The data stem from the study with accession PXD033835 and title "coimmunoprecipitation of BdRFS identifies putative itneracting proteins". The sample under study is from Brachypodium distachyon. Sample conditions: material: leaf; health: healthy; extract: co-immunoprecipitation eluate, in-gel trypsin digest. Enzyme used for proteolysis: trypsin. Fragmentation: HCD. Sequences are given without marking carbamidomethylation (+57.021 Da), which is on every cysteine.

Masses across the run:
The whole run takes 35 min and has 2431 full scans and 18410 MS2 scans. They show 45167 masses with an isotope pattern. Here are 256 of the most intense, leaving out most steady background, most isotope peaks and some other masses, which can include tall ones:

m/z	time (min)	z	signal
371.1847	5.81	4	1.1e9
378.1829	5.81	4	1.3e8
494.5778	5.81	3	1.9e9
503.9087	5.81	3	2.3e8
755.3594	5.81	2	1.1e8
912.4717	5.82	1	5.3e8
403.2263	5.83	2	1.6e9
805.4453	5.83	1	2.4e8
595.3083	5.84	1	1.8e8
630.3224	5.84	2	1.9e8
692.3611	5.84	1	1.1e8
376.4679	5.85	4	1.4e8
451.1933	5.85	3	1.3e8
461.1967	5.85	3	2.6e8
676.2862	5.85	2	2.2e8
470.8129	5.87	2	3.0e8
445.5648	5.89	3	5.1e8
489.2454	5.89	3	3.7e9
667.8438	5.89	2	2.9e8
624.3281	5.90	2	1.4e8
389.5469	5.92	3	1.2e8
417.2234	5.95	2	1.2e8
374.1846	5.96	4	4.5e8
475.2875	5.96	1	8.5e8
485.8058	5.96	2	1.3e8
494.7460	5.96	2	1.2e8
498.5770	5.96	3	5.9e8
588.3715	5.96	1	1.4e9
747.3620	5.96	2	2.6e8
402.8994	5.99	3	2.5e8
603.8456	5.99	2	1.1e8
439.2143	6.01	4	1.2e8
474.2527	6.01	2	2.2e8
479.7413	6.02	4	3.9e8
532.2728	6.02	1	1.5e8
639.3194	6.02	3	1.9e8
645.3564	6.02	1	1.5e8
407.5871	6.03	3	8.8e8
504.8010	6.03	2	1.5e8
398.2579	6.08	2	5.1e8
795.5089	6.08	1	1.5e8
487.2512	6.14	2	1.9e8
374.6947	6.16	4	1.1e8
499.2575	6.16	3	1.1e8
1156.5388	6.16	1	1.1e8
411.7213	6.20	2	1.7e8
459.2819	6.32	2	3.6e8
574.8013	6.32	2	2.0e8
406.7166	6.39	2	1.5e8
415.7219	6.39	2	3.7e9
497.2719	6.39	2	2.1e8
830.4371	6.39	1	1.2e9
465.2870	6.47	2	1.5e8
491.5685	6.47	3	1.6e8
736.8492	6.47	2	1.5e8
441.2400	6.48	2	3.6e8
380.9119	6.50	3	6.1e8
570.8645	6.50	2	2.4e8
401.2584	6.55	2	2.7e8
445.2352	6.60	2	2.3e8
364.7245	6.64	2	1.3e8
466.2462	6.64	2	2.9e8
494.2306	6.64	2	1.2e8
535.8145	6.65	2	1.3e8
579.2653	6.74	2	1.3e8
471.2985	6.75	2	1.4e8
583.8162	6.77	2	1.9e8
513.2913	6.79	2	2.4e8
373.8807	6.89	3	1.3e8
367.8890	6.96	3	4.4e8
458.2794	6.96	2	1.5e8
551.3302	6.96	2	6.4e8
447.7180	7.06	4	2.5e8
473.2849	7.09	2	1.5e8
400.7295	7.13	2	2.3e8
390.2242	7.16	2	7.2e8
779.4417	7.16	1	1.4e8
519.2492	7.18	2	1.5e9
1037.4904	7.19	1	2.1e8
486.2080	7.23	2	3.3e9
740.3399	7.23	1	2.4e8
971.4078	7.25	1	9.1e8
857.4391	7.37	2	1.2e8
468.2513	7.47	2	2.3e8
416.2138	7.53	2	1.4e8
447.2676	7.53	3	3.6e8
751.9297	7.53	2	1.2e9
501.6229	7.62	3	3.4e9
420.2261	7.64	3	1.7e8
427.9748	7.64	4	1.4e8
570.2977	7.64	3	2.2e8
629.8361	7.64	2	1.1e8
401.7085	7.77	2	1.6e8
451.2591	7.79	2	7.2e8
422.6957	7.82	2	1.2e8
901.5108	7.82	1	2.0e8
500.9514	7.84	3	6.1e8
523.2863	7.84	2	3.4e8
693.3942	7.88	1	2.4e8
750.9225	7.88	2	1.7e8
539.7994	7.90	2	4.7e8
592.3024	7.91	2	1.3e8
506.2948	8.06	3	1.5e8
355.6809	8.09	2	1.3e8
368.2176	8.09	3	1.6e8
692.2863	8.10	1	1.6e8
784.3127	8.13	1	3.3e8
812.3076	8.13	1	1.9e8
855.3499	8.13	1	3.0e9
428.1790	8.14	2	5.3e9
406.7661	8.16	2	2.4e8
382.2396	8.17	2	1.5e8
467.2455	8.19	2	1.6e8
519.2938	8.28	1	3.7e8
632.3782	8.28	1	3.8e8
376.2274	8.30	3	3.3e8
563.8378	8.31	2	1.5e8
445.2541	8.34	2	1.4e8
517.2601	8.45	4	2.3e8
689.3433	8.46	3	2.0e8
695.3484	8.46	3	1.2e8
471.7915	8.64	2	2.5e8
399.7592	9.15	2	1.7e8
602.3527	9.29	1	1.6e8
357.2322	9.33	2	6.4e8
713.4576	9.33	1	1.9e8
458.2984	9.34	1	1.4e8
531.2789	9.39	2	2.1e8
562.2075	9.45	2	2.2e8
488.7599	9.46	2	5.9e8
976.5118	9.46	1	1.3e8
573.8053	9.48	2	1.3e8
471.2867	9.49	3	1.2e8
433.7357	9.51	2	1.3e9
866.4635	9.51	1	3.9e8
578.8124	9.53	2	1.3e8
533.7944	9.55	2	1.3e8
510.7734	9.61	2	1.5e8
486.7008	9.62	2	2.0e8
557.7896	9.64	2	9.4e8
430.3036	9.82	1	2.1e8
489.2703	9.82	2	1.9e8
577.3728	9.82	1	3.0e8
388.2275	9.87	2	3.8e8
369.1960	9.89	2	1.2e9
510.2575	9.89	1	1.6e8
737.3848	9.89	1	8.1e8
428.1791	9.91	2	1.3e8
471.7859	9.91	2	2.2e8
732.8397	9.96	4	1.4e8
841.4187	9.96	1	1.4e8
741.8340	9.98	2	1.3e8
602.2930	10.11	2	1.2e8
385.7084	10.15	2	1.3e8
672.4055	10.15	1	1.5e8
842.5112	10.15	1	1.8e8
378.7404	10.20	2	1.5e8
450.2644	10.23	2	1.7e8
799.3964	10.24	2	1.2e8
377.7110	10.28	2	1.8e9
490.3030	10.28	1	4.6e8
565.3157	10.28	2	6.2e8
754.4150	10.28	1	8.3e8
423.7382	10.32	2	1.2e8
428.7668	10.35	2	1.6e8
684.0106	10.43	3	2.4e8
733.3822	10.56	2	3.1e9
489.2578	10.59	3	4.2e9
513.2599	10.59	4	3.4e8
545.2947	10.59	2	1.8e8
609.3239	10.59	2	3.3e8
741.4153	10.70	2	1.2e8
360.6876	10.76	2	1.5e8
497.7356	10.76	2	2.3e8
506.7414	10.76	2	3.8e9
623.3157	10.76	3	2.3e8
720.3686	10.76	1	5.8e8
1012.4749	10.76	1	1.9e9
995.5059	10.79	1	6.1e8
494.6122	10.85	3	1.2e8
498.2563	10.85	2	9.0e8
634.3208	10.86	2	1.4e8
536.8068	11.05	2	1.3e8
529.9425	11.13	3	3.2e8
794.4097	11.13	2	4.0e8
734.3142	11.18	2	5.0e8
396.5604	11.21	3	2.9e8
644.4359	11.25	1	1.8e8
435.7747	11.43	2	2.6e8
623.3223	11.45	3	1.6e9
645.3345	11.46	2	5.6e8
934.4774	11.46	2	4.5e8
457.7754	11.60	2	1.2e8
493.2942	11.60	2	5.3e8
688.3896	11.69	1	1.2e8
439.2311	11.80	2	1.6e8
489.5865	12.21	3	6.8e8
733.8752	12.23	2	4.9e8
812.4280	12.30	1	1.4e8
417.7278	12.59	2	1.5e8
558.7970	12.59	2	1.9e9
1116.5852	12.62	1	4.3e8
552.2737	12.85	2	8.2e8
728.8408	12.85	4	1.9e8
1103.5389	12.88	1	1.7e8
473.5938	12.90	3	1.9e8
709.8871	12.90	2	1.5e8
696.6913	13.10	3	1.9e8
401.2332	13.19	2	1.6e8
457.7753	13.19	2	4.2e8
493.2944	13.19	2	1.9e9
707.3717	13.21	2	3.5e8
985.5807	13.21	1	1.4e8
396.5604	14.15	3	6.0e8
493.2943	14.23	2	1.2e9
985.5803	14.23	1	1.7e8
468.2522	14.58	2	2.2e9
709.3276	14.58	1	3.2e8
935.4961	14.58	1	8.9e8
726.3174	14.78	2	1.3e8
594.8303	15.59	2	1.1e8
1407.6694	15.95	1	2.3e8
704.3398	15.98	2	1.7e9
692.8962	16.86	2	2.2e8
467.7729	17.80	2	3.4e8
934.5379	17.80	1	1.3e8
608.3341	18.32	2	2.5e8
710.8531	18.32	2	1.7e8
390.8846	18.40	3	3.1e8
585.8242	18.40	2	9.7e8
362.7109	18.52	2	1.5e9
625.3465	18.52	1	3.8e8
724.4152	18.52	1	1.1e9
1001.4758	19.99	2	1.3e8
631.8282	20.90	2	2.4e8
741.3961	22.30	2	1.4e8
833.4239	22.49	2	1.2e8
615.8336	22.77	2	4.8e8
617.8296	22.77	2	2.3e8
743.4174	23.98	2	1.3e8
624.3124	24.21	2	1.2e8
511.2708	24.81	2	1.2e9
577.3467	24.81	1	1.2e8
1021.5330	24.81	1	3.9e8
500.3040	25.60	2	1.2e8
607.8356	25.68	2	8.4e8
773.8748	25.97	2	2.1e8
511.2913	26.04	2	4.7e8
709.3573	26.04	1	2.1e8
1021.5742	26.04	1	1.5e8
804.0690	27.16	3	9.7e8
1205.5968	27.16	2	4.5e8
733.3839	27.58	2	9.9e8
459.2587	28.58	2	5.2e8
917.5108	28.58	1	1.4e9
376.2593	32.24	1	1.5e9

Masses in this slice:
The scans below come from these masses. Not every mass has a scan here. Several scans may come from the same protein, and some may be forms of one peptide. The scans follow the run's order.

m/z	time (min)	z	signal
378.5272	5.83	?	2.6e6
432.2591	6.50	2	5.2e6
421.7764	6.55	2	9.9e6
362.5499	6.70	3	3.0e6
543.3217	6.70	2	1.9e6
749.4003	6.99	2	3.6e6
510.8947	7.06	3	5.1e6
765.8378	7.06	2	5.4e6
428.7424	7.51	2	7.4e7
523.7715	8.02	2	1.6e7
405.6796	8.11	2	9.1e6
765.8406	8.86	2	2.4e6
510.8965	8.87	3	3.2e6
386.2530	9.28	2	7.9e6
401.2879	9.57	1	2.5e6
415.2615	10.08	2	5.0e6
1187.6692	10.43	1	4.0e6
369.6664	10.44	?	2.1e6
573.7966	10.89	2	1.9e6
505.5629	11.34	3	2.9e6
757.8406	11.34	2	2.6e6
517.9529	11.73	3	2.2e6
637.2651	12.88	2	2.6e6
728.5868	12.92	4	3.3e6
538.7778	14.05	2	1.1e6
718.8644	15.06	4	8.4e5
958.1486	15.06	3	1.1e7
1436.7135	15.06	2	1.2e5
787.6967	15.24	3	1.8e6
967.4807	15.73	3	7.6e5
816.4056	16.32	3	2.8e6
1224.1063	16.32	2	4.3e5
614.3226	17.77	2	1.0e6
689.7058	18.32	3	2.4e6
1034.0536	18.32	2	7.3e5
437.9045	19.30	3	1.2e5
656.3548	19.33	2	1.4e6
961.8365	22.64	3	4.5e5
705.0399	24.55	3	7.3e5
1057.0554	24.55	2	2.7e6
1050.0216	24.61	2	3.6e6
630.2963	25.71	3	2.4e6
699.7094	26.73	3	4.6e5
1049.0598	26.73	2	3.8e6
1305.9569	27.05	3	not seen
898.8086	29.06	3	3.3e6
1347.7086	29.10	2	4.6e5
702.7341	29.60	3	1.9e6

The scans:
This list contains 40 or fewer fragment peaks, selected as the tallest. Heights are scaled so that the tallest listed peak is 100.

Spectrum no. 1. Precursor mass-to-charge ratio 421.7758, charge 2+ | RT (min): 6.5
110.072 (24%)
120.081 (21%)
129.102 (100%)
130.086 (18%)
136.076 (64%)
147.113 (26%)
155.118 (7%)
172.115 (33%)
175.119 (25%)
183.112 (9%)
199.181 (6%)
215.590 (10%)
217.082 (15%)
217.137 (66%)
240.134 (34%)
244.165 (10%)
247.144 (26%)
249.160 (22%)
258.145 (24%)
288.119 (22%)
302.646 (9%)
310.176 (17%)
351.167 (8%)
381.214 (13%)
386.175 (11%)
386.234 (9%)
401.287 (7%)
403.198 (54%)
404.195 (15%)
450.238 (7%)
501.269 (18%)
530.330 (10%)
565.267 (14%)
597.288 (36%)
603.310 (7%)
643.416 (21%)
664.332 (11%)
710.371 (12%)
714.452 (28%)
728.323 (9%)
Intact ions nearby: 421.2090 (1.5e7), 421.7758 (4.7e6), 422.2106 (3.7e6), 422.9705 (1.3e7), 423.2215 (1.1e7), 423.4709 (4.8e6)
Ranked matches:
* KAIEILR (90%)
Identified fragments: 175.119 (y1); 183.112 (b2-NH3); 401.287 (y3); 530.330 (y4); 643.416 (y5); 714.452 (y6)

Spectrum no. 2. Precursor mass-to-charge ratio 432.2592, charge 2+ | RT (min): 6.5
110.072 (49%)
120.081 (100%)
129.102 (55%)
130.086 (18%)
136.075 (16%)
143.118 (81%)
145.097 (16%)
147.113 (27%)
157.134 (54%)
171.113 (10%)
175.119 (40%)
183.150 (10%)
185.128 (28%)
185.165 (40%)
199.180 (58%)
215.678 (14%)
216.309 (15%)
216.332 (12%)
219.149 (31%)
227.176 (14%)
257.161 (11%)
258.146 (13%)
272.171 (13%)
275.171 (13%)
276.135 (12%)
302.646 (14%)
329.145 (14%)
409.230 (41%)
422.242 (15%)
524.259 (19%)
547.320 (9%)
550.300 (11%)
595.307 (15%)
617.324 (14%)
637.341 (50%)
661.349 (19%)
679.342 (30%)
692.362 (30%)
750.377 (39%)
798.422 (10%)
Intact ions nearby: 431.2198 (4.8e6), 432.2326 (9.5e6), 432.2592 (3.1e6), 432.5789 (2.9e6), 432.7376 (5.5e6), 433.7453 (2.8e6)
Ranked matches:
* LILDHPR (98%)
Identified fragments: 110.072 (imm H); 175.119 (y1); 199.180 (a2); 227.176 (b2); 272.171 (y2); 409.230 (y3); 524.259 (y4); 637.341 (y5)

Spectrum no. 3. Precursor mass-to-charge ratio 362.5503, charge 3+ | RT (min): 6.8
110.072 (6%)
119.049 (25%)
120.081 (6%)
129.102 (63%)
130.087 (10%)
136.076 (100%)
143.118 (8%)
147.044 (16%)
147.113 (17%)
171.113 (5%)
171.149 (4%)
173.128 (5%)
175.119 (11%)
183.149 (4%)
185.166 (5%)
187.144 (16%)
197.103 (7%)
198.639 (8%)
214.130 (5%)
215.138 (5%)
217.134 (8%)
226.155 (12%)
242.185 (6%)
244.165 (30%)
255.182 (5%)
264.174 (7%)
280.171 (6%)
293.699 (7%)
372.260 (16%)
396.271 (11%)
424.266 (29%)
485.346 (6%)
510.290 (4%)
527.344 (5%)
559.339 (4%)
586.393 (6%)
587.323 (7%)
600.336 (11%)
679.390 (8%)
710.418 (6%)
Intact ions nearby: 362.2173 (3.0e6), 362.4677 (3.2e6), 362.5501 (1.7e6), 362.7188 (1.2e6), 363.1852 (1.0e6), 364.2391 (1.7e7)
Ranked matches:
* IPFKPVEQK (90%)
Identified fragments: 120.081 (imm F); 129.102 (y1-H2O); 130.087 (y1-NH3); 147.113 (y1); 183.149 (a2); 600.336 (y5); 710.418 (y6-H2O)

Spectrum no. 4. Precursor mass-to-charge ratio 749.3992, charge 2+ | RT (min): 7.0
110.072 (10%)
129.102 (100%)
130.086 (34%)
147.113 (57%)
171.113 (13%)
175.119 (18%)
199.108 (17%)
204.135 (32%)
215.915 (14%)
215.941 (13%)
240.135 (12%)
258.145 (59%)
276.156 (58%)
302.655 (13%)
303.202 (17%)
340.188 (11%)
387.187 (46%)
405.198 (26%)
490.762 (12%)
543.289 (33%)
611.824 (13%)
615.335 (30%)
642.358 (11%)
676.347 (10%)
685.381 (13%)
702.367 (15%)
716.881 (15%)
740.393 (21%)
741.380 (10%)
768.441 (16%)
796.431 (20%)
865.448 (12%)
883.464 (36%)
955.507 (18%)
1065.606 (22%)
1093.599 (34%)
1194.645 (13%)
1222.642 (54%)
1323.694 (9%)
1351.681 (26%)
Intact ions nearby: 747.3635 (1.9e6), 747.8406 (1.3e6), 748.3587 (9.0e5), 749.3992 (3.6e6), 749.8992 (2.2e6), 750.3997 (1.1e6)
Ranked matches:
* PTTSRPGVSPIEEK (99%)
Identified fragments: 129.102 (y1-H2O); 130.086 (y1-NH3); 147.113 (y1); 171.113 (a2); 199.108 (b2); 258.145 (y2-H2O); 276.156 (y2); 340.188 (int PIE); 387.187 (b4); 405.198 (y3); 490.762 (b10^2); 543.289 (b5); 611.824 (b12^2); 615.335 (y5); 676.347 (b13^2); 702.367 (y6); 740.393 (prec-H2O^2); 768.441 (a8); 796.431 (b8); 865.448 (b9-H2O); 883.464 (b9); 955.507 (y9); 1065.606 (a11); 1093.599 (b11); 1194.645 (a12); 1222.642 (b12); 1323.694 (a13); 1351.681 (b13)

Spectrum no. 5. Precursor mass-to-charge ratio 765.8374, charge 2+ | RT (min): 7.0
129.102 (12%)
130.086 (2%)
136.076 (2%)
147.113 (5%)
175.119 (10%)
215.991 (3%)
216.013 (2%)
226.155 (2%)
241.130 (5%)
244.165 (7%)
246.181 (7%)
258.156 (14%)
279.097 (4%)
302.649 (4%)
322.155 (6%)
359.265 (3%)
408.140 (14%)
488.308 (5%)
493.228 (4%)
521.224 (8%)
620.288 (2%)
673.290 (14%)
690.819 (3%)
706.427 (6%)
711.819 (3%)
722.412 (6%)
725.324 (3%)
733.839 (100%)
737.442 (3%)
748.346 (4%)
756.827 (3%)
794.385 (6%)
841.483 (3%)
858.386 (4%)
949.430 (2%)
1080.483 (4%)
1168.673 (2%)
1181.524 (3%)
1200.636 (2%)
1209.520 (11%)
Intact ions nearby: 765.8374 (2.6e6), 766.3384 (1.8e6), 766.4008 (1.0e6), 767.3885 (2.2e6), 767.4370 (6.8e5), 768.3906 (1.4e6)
Ranked matches:
* TREGNDLYMEM[Oxidation]R (99%)
Identified fragments: 136.076 (imm Y); 175.119 (y1); 241.130 (b2-NH3); 258.156 (b2); 322.155 (y2); 673.290 (b6); 733.839 (prec-CH4SO^2); 756.827 (prec-H2O^2); 794.385 (y6-CH4SO); 858.386 (y6); 949.430 (b8); 1080.483 (b9); 1181.524 (a10); 1209.520 (b10)

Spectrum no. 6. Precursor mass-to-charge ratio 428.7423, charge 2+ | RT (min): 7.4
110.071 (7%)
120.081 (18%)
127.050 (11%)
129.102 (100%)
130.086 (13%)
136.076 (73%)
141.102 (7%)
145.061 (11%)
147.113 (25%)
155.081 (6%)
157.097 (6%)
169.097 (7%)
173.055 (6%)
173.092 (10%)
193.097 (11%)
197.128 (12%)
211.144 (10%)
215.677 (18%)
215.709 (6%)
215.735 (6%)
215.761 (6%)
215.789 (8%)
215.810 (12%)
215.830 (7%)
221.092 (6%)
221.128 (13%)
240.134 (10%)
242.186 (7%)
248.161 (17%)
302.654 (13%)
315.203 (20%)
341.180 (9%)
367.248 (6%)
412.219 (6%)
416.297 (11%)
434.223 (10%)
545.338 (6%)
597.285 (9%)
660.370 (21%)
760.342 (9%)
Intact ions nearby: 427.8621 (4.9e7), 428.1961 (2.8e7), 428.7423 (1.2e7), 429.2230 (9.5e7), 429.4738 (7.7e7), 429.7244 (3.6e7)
Ranked matches: not identified

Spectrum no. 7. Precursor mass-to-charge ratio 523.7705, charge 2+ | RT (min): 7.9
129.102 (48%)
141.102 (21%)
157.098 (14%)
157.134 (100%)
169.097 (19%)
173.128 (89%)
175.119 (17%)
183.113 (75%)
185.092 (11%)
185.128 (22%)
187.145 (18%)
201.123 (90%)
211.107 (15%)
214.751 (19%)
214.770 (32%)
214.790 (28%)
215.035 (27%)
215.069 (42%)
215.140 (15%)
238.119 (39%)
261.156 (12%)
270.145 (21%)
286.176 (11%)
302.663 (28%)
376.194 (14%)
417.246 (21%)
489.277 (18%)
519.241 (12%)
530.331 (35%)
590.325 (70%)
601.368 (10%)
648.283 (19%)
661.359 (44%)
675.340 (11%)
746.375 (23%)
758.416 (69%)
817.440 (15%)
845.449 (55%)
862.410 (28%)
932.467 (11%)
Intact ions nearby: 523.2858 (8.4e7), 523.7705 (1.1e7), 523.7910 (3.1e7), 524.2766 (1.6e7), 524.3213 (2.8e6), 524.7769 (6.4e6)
Ranked matches:
* AITLEEENK (99%)
Identified fragments: 129.102 (y1-H2O); 157.134 (a2); 185.128 (b2); 261.156 (y2); 286.176 (b3); 519.241 (y4); 648.283 (y5); 862.410 (y7)

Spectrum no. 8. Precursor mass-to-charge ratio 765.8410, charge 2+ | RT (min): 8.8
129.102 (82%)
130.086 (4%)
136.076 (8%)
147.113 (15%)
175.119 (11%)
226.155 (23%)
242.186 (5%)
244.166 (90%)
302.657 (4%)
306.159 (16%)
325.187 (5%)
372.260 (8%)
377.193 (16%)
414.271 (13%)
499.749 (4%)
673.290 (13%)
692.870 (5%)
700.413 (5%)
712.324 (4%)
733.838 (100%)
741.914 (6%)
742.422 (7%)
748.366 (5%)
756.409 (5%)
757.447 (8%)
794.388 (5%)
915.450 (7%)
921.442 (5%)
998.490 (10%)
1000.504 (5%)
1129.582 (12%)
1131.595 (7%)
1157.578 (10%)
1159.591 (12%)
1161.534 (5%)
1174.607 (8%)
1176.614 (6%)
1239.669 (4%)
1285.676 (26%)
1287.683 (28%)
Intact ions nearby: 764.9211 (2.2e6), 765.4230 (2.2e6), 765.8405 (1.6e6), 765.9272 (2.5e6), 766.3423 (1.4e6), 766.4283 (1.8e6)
Ranked matches:
* TREGNDLYM[Oxidation]EMR (85%)
Identified fragments: 136.076 (imm Y); 175.119 (y1); 306.159 (y2); 673.290 (b6); 733.838 (prec-CH4SO^2); 794.388 (y6-CH4SO)

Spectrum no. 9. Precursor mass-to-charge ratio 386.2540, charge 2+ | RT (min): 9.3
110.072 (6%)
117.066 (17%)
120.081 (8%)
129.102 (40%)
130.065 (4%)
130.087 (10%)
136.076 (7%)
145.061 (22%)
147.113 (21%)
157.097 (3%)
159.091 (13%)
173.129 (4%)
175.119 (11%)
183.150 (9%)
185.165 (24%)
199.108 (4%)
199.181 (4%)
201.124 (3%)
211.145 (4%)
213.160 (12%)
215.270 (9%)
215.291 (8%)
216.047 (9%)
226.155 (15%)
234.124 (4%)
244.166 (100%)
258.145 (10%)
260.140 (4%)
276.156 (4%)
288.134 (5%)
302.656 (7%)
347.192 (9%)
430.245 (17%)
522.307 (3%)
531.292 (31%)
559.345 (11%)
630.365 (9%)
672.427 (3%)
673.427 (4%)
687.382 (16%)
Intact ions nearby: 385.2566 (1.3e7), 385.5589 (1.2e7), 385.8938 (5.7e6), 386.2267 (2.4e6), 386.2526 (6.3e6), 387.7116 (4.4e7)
Ranked matches:
* VLVIAEK (95%)
Identified fragments: 129.102 (y1-H2O); 130.087 (y1-NH3); 147.113 (y1); 185.165 (a2); 213.160 (b2); 258.145 (y2-H2O); 276.156 (y2); 347.192 (y3); 559.345 (y5); 672.427 (y6)

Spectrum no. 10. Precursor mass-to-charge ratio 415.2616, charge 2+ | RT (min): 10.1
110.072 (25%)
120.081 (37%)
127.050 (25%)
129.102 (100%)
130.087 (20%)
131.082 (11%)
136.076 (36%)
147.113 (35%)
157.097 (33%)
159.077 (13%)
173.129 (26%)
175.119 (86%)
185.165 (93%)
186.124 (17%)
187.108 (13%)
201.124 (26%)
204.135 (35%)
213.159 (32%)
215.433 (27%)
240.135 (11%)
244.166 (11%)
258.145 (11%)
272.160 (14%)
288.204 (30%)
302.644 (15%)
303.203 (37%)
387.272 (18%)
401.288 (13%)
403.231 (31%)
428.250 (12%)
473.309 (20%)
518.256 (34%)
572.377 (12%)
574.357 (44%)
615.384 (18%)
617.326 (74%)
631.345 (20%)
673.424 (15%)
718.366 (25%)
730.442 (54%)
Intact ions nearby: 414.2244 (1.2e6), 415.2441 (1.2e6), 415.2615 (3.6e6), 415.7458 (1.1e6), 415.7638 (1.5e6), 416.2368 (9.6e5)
Ranked matches:
* VGVTGIVGK (99%)
Identified fragments: 129.102 (a2); 130.087 (y1-NH3); 147.113 (y1); 157.097 (b2); 186.124 (y2-H2O); 187.108 (y2-NH3); 204.135 (y2); 240.135 (int GVT-H2O); 258.145 (int GVT); 272.160 (int TGI); 303.203 (y3); 473.309 (y5); 574.357 (y6); 673.424 (y7); 730.442 (y8)

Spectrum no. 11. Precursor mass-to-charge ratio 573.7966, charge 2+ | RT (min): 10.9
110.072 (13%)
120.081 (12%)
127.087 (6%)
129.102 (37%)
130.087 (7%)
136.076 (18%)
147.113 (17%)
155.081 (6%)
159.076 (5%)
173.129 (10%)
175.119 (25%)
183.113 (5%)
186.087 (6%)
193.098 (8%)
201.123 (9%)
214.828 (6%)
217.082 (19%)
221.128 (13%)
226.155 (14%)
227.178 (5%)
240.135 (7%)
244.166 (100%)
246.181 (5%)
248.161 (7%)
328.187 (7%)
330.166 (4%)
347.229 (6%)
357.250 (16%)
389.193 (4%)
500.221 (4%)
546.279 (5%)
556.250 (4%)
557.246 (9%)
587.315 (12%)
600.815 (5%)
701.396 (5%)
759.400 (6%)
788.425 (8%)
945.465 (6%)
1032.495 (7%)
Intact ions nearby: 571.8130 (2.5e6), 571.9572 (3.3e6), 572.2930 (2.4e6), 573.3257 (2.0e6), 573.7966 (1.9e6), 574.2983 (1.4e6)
Ranked matches:
* ISADATPDLSR selected as M+1 (99%)
Identified fragments: 173.129 (a2); 175.119 (y1); 183.113 (b2-H2O); 201.123 (b2); 244.166 (a3); 587.315 (y5); 759.400 (y7); 945.465 (y9); 1032.495 (y10)

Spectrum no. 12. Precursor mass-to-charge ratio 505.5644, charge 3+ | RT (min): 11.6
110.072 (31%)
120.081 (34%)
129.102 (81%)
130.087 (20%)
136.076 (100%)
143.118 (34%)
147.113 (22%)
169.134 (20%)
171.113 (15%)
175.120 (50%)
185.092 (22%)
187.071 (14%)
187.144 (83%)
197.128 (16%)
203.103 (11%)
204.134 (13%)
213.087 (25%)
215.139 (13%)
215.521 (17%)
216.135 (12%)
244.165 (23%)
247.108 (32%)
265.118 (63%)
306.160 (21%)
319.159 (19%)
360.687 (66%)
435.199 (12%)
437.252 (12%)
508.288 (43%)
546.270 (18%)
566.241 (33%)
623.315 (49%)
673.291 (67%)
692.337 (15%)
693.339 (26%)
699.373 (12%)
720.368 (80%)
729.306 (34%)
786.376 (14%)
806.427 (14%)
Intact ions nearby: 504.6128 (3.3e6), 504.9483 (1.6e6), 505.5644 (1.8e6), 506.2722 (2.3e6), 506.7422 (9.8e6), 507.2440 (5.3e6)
Relative to scan 5, the neutral mass is about 15.99 Da lighter. The peaks in common include that scan's b6 and y1. Shifted by that mass: scan 5's y2 to 306.160.
Ranked matches:
* TREGNDLYMEMR (99%)
Identified fragments: 136.076 (imm Y); 175.120 (y1); 306.160 (y2); 435.199 (y3); 566.241 (y4); 673.291 (b6); 729.306 (y5); 786.376 (b7)

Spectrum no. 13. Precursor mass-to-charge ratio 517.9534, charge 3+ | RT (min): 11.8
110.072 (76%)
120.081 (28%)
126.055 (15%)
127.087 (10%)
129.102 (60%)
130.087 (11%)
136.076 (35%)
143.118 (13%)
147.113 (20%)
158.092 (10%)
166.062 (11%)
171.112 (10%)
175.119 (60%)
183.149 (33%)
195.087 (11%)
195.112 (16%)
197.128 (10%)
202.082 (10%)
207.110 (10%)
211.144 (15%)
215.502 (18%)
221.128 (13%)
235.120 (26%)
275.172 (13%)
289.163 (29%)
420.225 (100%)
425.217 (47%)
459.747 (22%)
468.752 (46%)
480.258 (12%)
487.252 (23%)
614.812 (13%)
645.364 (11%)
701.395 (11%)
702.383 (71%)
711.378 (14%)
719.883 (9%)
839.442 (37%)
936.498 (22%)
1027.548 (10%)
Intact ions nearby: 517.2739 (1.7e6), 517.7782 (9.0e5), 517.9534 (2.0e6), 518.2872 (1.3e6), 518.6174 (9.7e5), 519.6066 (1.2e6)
Ranked matches:
* IPISNPSDKLPDGAK (99%)
Identified fragments: 129.102 (y1-H2O); 130.087 (y1-NH3); 147.113 (y1); 183.149 (a2); 211.144 (b2); 275.172 (y3); 480.258 (y14^3); 487.252 (y5); 614.812 (y12^2); 719.883 (y14^2); 1027.548 (y10)

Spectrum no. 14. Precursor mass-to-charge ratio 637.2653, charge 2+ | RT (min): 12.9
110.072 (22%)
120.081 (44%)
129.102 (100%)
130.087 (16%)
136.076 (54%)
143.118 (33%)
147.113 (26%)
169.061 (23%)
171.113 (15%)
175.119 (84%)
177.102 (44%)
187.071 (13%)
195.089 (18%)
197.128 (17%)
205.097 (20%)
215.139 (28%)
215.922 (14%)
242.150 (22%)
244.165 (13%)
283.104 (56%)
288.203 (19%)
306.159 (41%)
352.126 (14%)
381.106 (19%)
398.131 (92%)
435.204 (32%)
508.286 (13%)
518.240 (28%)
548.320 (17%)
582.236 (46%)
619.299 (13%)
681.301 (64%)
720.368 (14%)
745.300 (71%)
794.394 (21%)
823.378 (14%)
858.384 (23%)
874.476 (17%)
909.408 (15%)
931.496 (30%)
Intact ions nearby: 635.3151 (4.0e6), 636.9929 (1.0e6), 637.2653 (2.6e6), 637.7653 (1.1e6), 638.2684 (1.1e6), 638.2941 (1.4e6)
Against scan 12, the neutral mass is about 241.16 Da lighter. The peaks in common include scan 12's y1, y2 and y3.
Ranked matches:
* EGNDLYM[Oxidation]EMR (98%)
Identified fragments: 136.076 (imm Y); 169.061 (b2-H2O); 175.119 (y1); 187.071 (b2); 283.104 (b3-H2O); 306.159 (y2); 398.131 (b4-H2O); 435.204 (y3); 518.240 (y4-CH4SO); 582.236 (y4); 681.301 (y5-CH4SO); 745.300 (y5); 858.384 (y6); 909.408 (y7-CH4SO)

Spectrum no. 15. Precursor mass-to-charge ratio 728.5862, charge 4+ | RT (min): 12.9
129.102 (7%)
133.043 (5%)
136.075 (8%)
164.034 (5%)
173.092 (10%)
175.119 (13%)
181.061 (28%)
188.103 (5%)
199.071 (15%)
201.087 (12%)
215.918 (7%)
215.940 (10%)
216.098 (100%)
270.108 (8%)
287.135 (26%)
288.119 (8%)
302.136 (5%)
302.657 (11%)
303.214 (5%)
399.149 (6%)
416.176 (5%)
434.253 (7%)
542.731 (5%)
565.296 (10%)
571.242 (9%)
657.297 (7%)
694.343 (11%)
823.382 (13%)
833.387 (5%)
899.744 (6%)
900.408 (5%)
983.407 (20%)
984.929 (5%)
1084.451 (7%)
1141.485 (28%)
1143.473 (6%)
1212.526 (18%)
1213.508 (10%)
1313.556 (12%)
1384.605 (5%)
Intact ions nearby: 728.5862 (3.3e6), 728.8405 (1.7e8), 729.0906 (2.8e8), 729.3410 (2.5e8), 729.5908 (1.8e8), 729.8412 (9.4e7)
Ranked matches: unknown
Part of the spectrum fits: SQAETGEIKGHYLNATAGTCEEMMKR, charge 4, m/z 728.84; its peaks: 175.119 (y1); 216.098 (b2); 287.135 (b3); 303.214 (y2); 416.176 (b4); 434.253 (y3); 565.296 (y4); 823.382 (y6); 983.407 (y7); 1084.451 (y8); 1141.485 (y9); 1313.556 (y11); 1384.605 (y12)

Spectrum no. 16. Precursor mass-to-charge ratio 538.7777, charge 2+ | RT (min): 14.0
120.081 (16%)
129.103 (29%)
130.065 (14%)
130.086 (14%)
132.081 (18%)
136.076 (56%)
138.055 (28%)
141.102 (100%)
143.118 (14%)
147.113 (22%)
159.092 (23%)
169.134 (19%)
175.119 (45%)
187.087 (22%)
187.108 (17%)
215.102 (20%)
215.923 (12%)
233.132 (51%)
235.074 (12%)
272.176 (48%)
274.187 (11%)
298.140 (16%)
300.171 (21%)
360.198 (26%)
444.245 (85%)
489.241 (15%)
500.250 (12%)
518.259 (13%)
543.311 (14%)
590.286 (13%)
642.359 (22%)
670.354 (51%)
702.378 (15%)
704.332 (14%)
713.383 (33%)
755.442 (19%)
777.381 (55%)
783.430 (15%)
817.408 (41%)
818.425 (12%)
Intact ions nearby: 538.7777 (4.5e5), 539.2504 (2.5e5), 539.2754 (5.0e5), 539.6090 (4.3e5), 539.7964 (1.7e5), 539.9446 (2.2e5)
Ranked matches:
* LWSM[Oxidation]VPAEK (99%)
Identified fragments: 129.103 (y1-H2O); 130.086 (y1-NH3); 147.113 (y1); 159.092 (imm W); 272.176 (a2); 298.140 (int PAE); 300.171 (b2); 444.245 (y4); 543.311 (y5); 713.383 (y7-CH4SO); 777.381 (y7)

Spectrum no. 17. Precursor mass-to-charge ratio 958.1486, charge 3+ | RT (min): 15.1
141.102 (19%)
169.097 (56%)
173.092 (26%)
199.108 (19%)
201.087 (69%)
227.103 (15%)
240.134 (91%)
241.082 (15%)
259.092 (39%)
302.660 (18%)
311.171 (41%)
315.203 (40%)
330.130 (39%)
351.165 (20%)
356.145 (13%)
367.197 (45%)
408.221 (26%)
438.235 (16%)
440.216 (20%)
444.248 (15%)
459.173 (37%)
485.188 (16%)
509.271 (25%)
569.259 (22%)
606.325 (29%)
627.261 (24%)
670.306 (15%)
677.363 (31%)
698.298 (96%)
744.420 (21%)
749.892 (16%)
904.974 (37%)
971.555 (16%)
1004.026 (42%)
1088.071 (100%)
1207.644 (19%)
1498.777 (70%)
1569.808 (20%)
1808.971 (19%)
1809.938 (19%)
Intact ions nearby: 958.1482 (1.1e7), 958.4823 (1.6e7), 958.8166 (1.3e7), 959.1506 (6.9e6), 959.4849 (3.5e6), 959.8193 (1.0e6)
Ranked matches:
* AEEEPAAPAPTPAAAPETAEGAVATKEPAK (90%)
Identified fragments: 141.102 (int PA-CO); 169.097 (int PA); 173.092 (a2); 199.108 (int PT); 201.087 (b2); 227.103 (int EP); 240.134 (int PAA); 241.082 (int EE-H2O); 259.092 (int EE); 311.171 (int AAPA); 315.203 (y3); 330.130 (b3); 356.145 (int EEP); 367.197 (int PAPT); 408.221 (int PAAPA); 438.235 (int PTPAA); 444.248 (y4); 459.173 (b4); 485.188 (int EEEP); 509.271 (int PTPAAA); 627.261 (b6); 670.306 (a7); 698.298 (b7); 744.420 (y7); 749.892 (y15^2); 904.974 (y19^2); 971.555 (y10); 1004.026 (y21^2); 1088.071 (y23^2); 1207.644 (y26^2); 1498.777 (y15); 1569.808 (y16)

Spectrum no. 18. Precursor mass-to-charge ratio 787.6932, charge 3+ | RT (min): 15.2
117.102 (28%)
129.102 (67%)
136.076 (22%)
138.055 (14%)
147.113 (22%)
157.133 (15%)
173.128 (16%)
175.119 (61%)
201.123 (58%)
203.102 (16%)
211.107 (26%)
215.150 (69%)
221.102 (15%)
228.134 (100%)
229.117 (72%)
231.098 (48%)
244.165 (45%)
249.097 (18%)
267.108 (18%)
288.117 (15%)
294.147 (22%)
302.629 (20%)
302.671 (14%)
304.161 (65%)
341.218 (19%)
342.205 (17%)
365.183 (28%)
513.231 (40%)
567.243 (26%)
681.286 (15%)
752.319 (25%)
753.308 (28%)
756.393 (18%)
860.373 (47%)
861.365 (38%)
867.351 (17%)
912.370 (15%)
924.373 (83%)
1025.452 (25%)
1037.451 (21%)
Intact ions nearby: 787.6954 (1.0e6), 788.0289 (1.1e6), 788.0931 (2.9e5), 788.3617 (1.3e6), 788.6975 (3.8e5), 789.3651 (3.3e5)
Ranked matches: unknown

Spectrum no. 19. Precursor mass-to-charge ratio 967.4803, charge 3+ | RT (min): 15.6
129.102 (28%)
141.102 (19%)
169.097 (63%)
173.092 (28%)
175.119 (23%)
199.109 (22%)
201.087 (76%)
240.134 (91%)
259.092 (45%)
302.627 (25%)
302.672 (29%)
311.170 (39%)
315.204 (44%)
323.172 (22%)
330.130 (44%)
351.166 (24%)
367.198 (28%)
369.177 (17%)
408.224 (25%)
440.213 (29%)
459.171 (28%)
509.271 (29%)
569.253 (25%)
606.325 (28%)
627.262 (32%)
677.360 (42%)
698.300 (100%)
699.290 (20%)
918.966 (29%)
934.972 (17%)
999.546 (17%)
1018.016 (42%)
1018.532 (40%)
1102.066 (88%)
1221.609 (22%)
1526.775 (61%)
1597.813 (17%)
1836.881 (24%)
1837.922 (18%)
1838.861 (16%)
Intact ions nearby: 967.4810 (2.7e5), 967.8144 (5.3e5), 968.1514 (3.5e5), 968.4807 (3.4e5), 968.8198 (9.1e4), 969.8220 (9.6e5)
Ranked matches:
* AEEEPAAPAPTPAAAPETAEGAVAT[Formyl]KEPAK (35%)
Identified fragments: 129.102 (y1-H2O); 141.102 (int PA-CO); 169.097 (int PA); 173.092 (a2); 199.109 (int PT); 201.087 (b2); 240.134 (int PAA); 259.092 (int EE); 311.170 (int AAPA); 315.204 (y3); 330.130 (b3); 367.198 (int PAPT); 369.177 (int EPAA); 408.224 (int PAAPA); 459.171 (b4); 509.271 (int PTPAAA); 627.262 (b6); 698.300 (b7); 918.966 (y19^2); 999.546 (y10); 1018.016 (y21^2); 1102.066 (y23^2); 1526.775 (y15); 1597.813 (y16)

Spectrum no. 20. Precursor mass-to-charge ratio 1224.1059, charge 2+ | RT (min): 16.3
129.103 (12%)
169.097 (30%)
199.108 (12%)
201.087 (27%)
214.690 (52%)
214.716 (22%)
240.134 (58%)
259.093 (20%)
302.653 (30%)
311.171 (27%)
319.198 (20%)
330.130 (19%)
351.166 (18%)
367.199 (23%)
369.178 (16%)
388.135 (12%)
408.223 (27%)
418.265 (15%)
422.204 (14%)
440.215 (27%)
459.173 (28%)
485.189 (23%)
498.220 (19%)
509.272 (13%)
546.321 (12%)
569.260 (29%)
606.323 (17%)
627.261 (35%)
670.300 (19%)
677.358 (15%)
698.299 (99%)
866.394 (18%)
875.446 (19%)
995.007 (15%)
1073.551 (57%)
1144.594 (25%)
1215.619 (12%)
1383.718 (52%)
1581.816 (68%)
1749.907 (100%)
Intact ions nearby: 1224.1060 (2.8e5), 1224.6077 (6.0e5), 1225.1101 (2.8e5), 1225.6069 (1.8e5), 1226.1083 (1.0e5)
Compared with scan 17, this peptide measures about 425.23 Da lighter. The peaks in common include scan 17's b2, b3, b4, b6 and b7. Moved by the same mass, divided by the ion's charge: that scan's y7 to 319.198 (y3 here), y10 to 546.321 (y6 here), y15 to 1073.551 (y11 here), y16 to 1144.594 (y12 here), y23^2 to 875.446 (y19^2 here).
Ranked matches:
* AEEEPAAPAPTPAAAPETAEGAVATK (99%)
Identified fragments: 129.103 (y1-H2O); 169.097 (int PA); 199.108 (int PT); 201.087 (b2); 240.134 (int PAA); 259.093 (int EE); 311.171 (int AAPA); 319.198 (y3); 330.130 (b3); 367.199 (int PAPT); 369.178 (int EPAA); 388.135 (int EEE); 408.223 (int PAAPA); 418.265 (y4); 459.173 (b4); 485.189 (int EEEP); 509.272 (int PTPAAA); 546.321 (y6); 627.261 (b6); 670.300 (a7); 698.299 (b7); 866.394 (b9); 875.446 (y19^2); 995.007 (y22^2); 1073.551 (y11); 1144.594 (y12); 1215.619 (y13); 1383.718 (y15); 1581.816 (y17); 1749.907 (y19)

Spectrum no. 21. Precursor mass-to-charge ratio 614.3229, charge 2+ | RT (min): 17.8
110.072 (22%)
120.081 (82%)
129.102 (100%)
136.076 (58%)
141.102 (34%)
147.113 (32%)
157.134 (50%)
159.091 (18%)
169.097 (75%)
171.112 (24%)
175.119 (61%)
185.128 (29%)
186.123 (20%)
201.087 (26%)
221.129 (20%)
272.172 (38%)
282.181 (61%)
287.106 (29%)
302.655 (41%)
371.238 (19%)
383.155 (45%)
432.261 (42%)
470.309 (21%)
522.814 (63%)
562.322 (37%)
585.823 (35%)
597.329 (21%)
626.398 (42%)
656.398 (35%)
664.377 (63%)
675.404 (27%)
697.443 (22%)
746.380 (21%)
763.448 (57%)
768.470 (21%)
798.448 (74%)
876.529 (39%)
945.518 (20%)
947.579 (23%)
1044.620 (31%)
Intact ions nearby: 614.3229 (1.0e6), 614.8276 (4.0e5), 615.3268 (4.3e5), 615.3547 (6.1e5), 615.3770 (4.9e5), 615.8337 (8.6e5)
Ranked matches:
* [Acetyl]-ASSGDAAGVVVPR (99%)
Identified fragments: 175.119 (y1); 201.087 (b2); 272.172 (y2); 371.238 (y3); 470.309 (y4); 626.398 (y6); 768.470 (y8)

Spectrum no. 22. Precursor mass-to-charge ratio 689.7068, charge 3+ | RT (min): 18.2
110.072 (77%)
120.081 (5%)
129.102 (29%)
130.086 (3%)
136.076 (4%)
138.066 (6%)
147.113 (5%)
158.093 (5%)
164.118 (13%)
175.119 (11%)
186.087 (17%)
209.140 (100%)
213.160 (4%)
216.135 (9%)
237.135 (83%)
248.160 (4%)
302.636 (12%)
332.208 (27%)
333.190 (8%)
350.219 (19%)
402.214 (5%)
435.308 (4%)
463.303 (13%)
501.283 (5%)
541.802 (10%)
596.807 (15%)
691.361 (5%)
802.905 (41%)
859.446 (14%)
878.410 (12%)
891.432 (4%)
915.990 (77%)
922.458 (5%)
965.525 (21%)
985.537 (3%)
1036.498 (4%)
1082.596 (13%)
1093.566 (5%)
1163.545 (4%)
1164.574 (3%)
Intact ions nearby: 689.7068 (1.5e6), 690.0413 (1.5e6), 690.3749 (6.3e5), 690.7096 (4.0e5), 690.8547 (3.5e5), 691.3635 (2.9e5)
Ranked matches:
* HVLLPVTDRNPYLSEGTR (99%)
Identified fragments: 110.072 (imm H); 136.076 (imm Y); 158.093 (y1-NH3); 175.119 (y1); 209.140 (a2); 213.160 (int VL); 237.135 (b2); 332.208 (b3-H2O); 333.190 (y3); 350.219 (b3); 435.308 (a4); 463.303 (b4); 596.807 (y10^2); 802.905 (y14^2); 859.446 (y15^2); 915.990 (y16^2); 922.458 (y8); 965.525 (y17^2); 1036.498 (y9)

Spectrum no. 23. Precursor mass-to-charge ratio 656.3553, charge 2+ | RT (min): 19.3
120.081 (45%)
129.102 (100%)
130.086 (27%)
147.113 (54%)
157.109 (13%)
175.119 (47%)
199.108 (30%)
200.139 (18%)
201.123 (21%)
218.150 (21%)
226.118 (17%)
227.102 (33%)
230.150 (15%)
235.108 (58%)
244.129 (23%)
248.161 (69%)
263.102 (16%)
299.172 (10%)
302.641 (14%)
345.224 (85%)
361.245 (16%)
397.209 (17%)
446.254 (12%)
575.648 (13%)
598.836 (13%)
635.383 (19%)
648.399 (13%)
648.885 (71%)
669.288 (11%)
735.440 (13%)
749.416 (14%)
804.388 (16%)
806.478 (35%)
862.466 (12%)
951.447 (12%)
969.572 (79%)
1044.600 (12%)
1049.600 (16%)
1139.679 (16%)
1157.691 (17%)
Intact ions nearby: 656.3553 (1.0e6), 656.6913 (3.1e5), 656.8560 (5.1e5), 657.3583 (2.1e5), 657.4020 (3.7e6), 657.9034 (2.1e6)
Ranked matches:
* DFDKANLFITK (99%)
Identified fragments: 120.081 (imm F); 129.102 (y1-H2O); 130.086 (y1-NH3); 147.113 (y1); 230.150 (y2-H2O); 235.108 (a2); 248.161 (y2); 263.102 (b2); 299.172 (int ANL); 361.245 (y3); 598.836 (y10^2); 735.440 (y6); 804.388 (b7); 806.478 (y7); 1049.600 (y9)

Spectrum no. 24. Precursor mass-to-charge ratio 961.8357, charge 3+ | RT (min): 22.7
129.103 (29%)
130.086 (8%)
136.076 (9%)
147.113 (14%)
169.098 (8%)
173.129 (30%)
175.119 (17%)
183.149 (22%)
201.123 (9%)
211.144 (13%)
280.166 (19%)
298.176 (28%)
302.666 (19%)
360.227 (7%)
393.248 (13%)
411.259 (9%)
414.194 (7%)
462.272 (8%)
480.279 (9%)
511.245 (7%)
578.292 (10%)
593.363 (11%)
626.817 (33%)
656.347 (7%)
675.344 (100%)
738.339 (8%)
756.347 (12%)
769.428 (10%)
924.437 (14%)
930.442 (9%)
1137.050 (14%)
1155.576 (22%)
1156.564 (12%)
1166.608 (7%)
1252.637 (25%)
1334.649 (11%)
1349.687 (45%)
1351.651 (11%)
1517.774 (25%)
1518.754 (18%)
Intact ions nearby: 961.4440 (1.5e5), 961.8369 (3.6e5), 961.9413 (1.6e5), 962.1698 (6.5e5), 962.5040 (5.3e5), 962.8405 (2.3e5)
Ranked matches:
* SLPISLPSQTPSSAPAPPPSSDLGSSHIR (90%)
Identified fragments: 169.098 (int AP); 173.129 (a2); 175.119 (y1); 183.149 (int LP-CO); 201.123 (b2); 211.144 (int LP); 280.166 (b3-H2O); 298.176 (b3); 393.248 (b4-H2O); 411.259 (b4); 480.279 (b5-H2O); 578.292 (y11^2); 593.363 (b6-H2O); 626.817 (y12^2); 656.347 (y6); 675.344 (y13^2); 769.428 (y7); 1155.576 (y11); 1252.637 (y12); 1349.687 (y13); 1517.774 (y15)

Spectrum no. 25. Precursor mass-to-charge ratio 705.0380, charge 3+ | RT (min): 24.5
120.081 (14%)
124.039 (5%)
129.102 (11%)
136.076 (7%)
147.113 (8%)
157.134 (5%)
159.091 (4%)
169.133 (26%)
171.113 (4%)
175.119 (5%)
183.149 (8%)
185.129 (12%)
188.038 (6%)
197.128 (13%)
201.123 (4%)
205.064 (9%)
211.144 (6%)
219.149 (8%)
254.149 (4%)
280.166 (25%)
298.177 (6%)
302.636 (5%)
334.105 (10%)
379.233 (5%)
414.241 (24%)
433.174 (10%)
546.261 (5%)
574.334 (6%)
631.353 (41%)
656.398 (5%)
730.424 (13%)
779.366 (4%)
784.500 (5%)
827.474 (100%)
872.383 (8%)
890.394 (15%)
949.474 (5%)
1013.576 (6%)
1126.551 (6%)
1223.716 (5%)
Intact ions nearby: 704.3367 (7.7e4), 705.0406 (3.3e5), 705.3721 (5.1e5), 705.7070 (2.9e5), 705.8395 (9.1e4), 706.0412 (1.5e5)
Ranked matches:
* GM[Oxidation]EVIDTGAPLSVPVGGATLGR (99%)
Identified fragments: 169.133 (int VP-CO); 171.113 (int LG); 175.119 (y1); 183.149 (int PL-CO); 197.128 (int VP); 201.123 (int LS); 205.064 (b2); 211.144 (int PL); 254.149 (int PVG); 280.166 (int PLS-H2O); 298.177 (int PLS); 334.105 (b3); 414.241 (y9^2); 433.174 (b4); 546.261 (b5); 574.334 (y6); 631.353 (y7); 730.424 (y8); 827.474 (y9); 872.383 (b9-H2O); 890.394 (b9); 1013.576 (y11); 1223.716 (y13)

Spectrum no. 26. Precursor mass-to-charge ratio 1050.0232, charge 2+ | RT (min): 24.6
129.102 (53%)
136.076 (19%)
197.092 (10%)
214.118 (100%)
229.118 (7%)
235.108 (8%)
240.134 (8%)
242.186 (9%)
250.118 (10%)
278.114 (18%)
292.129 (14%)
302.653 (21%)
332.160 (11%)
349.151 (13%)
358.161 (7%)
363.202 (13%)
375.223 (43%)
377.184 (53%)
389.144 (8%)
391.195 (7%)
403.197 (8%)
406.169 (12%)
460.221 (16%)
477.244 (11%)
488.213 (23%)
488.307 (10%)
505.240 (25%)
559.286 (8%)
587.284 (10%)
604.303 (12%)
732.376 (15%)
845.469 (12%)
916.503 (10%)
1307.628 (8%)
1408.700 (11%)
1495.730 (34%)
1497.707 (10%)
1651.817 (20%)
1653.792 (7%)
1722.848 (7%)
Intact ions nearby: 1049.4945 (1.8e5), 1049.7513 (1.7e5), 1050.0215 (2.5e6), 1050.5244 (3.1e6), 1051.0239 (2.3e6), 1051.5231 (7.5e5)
Ranked matches:
* VNYAGVSTNNYALDEIKEV (99%)
Identified fragments: 136.076 (imm Y); 197.092 (b2-NH3); 214.118 (b2); 229.118 (y2-H2O); 235.108 (int YA); 242.186 (int IK); 250.118 (int NY-CO); 278.114 (int NY); 292.129 (int YAG); 349.151 (int NYA); 358.161 (int LDE); 375.223 (y3); 377.184 (b3); 391.195 (int YAGV); 406.169 (int NYAG); 477.244 (a5); 488.213 (b5-NH3); 488.307 (y4); 505.240 (b5); 587.284 (b6-NH3); 604.303 (b6); 732.376 (y6); 845.469 (y7); 916.503 (y8); 1307.628 (y11); 1408.700 (y12); 1495.730 (y13); 1651.817 (y15); 1722.848 (y16)

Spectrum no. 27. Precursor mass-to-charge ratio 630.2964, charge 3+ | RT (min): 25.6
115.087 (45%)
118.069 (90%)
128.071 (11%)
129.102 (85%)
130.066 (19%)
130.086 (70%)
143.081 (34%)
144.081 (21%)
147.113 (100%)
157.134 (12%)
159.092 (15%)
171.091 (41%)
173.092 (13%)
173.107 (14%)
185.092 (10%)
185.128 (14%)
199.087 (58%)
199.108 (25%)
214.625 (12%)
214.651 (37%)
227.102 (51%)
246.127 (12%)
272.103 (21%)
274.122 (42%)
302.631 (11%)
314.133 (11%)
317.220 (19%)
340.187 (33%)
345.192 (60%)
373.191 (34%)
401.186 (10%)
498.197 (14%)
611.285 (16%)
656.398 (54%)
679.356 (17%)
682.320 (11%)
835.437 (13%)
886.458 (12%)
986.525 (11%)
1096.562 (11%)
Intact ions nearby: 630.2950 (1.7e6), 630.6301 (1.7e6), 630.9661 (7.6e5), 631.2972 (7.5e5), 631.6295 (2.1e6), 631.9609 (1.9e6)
Ranked matches: no confident match

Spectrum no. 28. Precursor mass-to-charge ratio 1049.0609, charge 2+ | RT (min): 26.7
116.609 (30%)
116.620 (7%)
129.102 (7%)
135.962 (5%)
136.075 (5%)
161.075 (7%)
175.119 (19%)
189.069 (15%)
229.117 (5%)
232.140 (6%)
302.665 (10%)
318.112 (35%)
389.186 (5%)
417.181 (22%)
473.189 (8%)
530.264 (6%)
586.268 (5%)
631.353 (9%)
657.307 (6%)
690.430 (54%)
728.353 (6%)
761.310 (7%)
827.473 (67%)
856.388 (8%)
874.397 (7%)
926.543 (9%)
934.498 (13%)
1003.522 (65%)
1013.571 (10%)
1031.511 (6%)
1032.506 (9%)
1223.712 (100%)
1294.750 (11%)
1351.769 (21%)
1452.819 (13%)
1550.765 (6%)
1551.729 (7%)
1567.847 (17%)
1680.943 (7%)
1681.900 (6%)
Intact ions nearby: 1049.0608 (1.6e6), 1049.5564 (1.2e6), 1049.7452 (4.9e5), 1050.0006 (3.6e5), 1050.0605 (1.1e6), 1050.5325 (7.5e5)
Relative to scan 25, the neutral mass is about 15.98 Da lighter. Shared peaks include that scan's y1, y7, y9, y11 and y13. Moved by the same mass: scan 25's b3 to 318.112, b4 to 417.181, b5 to 530.264, b9 to 874.397.
Ranked matches:
* GMEVIDTGAPLSVPVGGATLGR (99%)
Identified fragments: 161.075 (a2); 175.119 (y1); 189.069 (b2); 229.117 (int EV); 232.140 (y2); 318.112 (b3); 389.186 (a4); 417.181 (b4); 530.264 (b5); 631.353 (y7); 827.473 (y9); 856.388 (b9-H2O); 874.397 (b9); 926.543 (y10); 1013.571 (y11); 1223.712 (y13); 1294.750 (y14); 1351.769 (y15); 1452.819 (y16); 1567.847 (y17); 1680.943 (y18)

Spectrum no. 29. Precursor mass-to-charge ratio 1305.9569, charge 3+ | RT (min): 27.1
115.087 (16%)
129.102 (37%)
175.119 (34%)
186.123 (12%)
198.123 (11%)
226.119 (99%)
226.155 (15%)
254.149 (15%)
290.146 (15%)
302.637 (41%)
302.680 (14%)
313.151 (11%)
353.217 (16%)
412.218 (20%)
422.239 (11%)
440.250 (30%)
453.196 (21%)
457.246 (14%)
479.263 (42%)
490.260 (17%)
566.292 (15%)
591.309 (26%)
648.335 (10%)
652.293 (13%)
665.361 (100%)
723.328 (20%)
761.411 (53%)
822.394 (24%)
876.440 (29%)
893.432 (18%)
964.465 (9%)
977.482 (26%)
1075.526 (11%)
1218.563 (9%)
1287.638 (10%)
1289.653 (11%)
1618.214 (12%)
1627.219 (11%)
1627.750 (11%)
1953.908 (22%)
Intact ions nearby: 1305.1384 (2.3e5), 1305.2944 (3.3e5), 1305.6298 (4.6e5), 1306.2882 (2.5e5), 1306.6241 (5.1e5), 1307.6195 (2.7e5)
Ranked matches: none found

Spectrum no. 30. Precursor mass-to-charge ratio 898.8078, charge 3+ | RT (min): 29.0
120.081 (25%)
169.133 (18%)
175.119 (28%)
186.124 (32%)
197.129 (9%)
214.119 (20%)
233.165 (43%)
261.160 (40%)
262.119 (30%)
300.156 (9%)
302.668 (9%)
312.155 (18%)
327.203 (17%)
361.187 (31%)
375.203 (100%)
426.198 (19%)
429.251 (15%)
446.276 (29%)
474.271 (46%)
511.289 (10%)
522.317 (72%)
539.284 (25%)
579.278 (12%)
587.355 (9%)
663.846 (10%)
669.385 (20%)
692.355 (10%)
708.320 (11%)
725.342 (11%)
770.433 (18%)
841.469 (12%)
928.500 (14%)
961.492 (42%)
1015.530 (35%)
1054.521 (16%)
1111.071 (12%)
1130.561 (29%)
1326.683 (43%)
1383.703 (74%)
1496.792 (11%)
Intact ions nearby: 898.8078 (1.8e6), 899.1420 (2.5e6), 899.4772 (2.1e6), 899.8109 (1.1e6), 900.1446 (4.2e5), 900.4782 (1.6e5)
Ranked matches:
* IFNVLGEPVDNLGPVDSSATFPIHR (99%)
Identified fragments: 120.081 (imm F); 169.133 (int PV-CO); 175.119 (y1); 186.124 (int NV-CO); 197.129 (int PV); 214.119 (int NV); 233.165 (a2); 261.160 (b2); 262.119 (int FN); 300.156 (int LGE); 312.155 (int PVD); 327.203 (int NVL); 361.187 (int FNV); 375.203 (b3); 426.198 (int PVDN); 446.276 (a4); 474.271 (b4); 522.317 (y4); 539.284 (int PVDNL); 587.355 (b5); 663.846 (y12^2); 669.385 (y5); 692.355 (y13^2); 770.433 (y6); 841.469 (y7); 928.500 (y8); 961.492 (y18^2); 1015.530 (y9); 1054.521 (y20^2); 1111.071 (y21^2); 1130.561 (y10); 1326.683 (y12); 1383.703 (y13); 1496.792 (y14)

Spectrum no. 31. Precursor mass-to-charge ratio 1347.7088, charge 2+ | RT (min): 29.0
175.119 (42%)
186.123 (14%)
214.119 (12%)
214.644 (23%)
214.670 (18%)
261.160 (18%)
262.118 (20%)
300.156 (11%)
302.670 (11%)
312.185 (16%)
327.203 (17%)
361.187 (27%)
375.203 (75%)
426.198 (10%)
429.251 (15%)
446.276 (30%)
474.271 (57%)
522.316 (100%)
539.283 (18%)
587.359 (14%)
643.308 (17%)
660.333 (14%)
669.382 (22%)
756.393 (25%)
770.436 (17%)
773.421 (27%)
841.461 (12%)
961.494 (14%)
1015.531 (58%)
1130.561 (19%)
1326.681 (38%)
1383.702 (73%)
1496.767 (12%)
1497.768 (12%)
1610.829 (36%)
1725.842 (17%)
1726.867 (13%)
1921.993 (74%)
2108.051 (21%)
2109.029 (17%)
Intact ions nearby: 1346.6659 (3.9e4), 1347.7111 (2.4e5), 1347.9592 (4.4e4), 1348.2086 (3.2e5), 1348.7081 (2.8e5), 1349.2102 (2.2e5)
The same neutral mass as scan 30, in a different charge state and at about the same time. The peaks in common include scan 30's y5, y6, y7, y9, y10, y12, y13 and y18^2.
Ranked matches:
* IFNVLGEPVDNLGPVDSSATFPIHR (99%)
Identified fragments: 175.119 (y1); 186.123 (int NV-CO); 214.119 (int NV); 261.160 (b2); 262.118 (int FN); 300.156 (int LGE); 327.203 (int NVL); 361.187 (int FNV); 375.203 (b3); 426.198 (int PVDN); 446.276 (a4); 474.271 (b4); 522.316 (y4); 539.283 (int PVDNL); 587.359 (b5); 669.382 (y5); 756.393 (b7-NH3); 770.436 (y6); 773.421 (b7); 841.461 (y7); 961.494 (y18^2); 1015.531 (y9); 1130.561 (y10); 1326.681 (y12); 1383.702 (y13); 1610.829 (y15); 1725.842 (y16); 1921.993 (y18); 2108.051 (y20)

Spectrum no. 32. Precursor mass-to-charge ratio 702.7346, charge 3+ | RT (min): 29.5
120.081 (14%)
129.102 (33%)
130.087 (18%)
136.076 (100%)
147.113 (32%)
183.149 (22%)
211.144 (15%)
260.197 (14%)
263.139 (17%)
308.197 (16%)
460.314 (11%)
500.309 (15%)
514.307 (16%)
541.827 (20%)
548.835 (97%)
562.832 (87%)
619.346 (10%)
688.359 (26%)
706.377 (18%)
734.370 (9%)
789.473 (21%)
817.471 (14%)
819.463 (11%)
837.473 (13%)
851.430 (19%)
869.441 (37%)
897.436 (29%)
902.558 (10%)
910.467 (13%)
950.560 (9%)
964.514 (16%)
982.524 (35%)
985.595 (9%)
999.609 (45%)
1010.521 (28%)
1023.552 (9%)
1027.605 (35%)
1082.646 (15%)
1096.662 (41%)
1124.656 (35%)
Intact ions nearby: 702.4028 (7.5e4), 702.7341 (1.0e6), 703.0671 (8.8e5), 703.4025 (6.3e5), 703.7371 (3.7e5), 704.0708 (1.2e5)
Ranked matches: no confident match

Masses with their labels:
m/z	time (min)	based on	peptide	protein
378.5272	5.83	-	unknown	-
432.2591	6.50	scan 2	LILDHPR	SUF system FeS cluster assembly SufBD core domain-containing protein (I1HBL2)
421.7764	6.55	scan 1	KAIEILR	Small ribosomal subunit protein bS20c (I1HQD2)
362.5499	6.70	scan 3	IPFKPVEQK	SUF system FeS cluster assembly SufBD core domain-containing protein (I1HBL2)
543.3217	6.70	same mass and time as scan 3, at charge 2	IPFKPVEQK	SUF system FeS cluster assembly SufBD core domain-containing protein (I1HBL2)
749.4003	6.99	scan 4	PTTSRPGVSPIEEK	atpB
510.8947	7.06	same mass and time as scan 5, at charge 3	TREGNDLYMEM[Oxidation]R	atpB
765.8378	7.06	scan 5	TREGNDLYMEM[Oxidation]R	atpB
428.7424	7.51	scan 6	unknown	-
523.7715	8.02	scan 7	AITLEEENK	atpB
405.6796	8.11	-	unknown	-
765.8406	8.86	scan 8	TREGNDLYM[Oxidation]EMR	atpB
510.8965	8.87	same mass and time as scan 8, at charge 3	TREGNDLYM[Oxidation]EMR	atpB
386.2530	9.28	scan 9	VLVIAEK	SUF system FeS cluster assembly SufBD core domain-containing protein (I1HBL2)
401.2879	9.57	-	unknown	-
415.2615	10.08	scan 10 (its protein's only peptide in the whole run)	VGVTGIVGK	TOG domain-containing protein (I1HX53) (rests on one peptide)
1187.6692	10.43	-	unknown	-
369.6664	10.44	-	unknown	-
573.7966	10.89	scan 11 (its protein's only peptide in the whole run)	ISADATPDLSR selected as M+1	Aminopeptidase (I1I6V5) (rests on one peptide)
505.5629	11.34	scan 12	TREGNDLYMEMR	atpB
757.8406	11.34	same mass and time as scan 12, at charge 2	TREGNDLYMEMR	atpB
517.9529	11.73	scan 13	IPISNPSDKLPDGAK	acylaminoacyl-peptidase (A0A0Q3LWL4)
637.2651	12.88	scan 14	EGNDLYM[Oxidation]EMR	atpB
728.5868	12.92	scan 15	unknown	-
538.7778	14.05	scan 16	LWSM[Oxidation]VPAEK	Large ribosomal subunit protein uL15/eL18 domain-containing protein (I1GSF2)
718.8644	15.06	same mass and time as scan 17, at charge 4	AEEEPAAPAPTPAAAPETAEGAVATKEPAK	Uncharacterized protein (I1GUX0)
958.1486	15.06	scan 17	AEEEPAAPAPTPAAAPETAEGAVATKEPAK	Uncharacterized protein (I1GUX0)
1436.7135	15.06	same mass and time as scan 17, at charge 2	AEEEPAAPAPTPAAAPETAEGAVATKEPAK	Uncharacterized protein (I1GUX0)
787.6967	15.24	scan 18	unknown	-
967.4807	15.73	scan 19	AEEEPAAPAPTPAAAPETAEGAVAT[Formyl]KEPAK (only a guess)	Uncharacterized protein (I1GUX0), if the peptide is right
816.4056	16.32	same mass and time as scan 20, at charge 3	AEEEPAAPAPTPAAAPETAEGAVATK	Uncharacterized protein (I1GUX0)
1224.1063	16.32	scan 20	AEEEPAAPAPTPAAAPETAEGAVATK	Uncharacterized protein (I1GUX0)
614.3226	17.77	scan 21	[Acetyl]-ASSGDAAGVVVPR	UBC core domain-containing protein (I1IGN9)
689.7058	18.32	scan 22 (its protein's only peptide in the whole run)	HVLLPVTDRNPYLSEGTR	UspA domain-containing protein (I1ISC8) (rests on one peptide)
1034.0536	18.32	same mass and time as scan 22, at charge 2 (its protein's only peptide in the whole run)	HVLLPVTDRNPYLSEGTR	UspA domain-containing protein (I1ISC8) (rests on one peptide)
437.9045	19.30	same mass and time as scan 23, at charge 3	DFDKANLFITK	rpl22
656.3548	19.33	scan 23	DFDKANLFITK	rpl22
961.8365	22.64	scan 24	SLPISLPSQTPSSAPAPPPSSDLGSSHIR	SUF system FeS cluster assembly SufBD core domain-containing protein (I1HBL2)
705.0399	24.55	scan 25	GM[Oxidation]EVIDTGAPLSVPVGGATLGR	atpB
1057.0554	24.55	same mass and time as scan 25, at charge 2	GM[Oxidation]EVIDTGAPLSVPVGGATLGR	atpB
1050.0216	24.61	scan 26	VNYAGVSTNNYALDEIKEV	Uncharacterized protein (I1GUX0)
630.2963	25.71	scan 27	unknown	-
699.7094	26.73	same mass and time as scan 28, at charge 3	GMEVIDTGAPLSVPVGGATLGR	atpB
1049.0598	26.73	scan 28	GMEVIDTGAPLSVPVGGATLGR	atpB
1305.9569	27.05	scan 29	unknown	-
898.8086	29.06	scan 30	IFNVLGEPVDNLGPVDSSATFPIHR	atpB
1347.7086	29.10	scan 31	IFNVLGEPVDNLGPVDSSATFPIHR	atpB
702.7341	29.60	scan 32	unknown	-

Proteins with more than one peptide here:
- Scans 2, 3, 9 and 24: 4 peptides of SUF system FeS cluster assembly SufBD core domain-containing protein (LOC100825497, I1HBL2). These scans cover residues 99-127, 220-226, 340-346 and 454-462 of its 478 residues.
- Scans 4, 5, 7, 8, 12, 14, 25, 28, 30 and 31: 6 peptides of ATP synthase subunit beta, chloroplastic (atpB, B3TN58). These scans cover residues 5-18, 88-134, 206-217 and 487-495 of its 498 residues.
- Scans 17, 20 and 26: 3 peptides of Uncharacterized protein (LOC100824270, I1GUX0). These scans cover residues 48-77 and 127-145 of its 145 residues. Scan 19 may belong here too.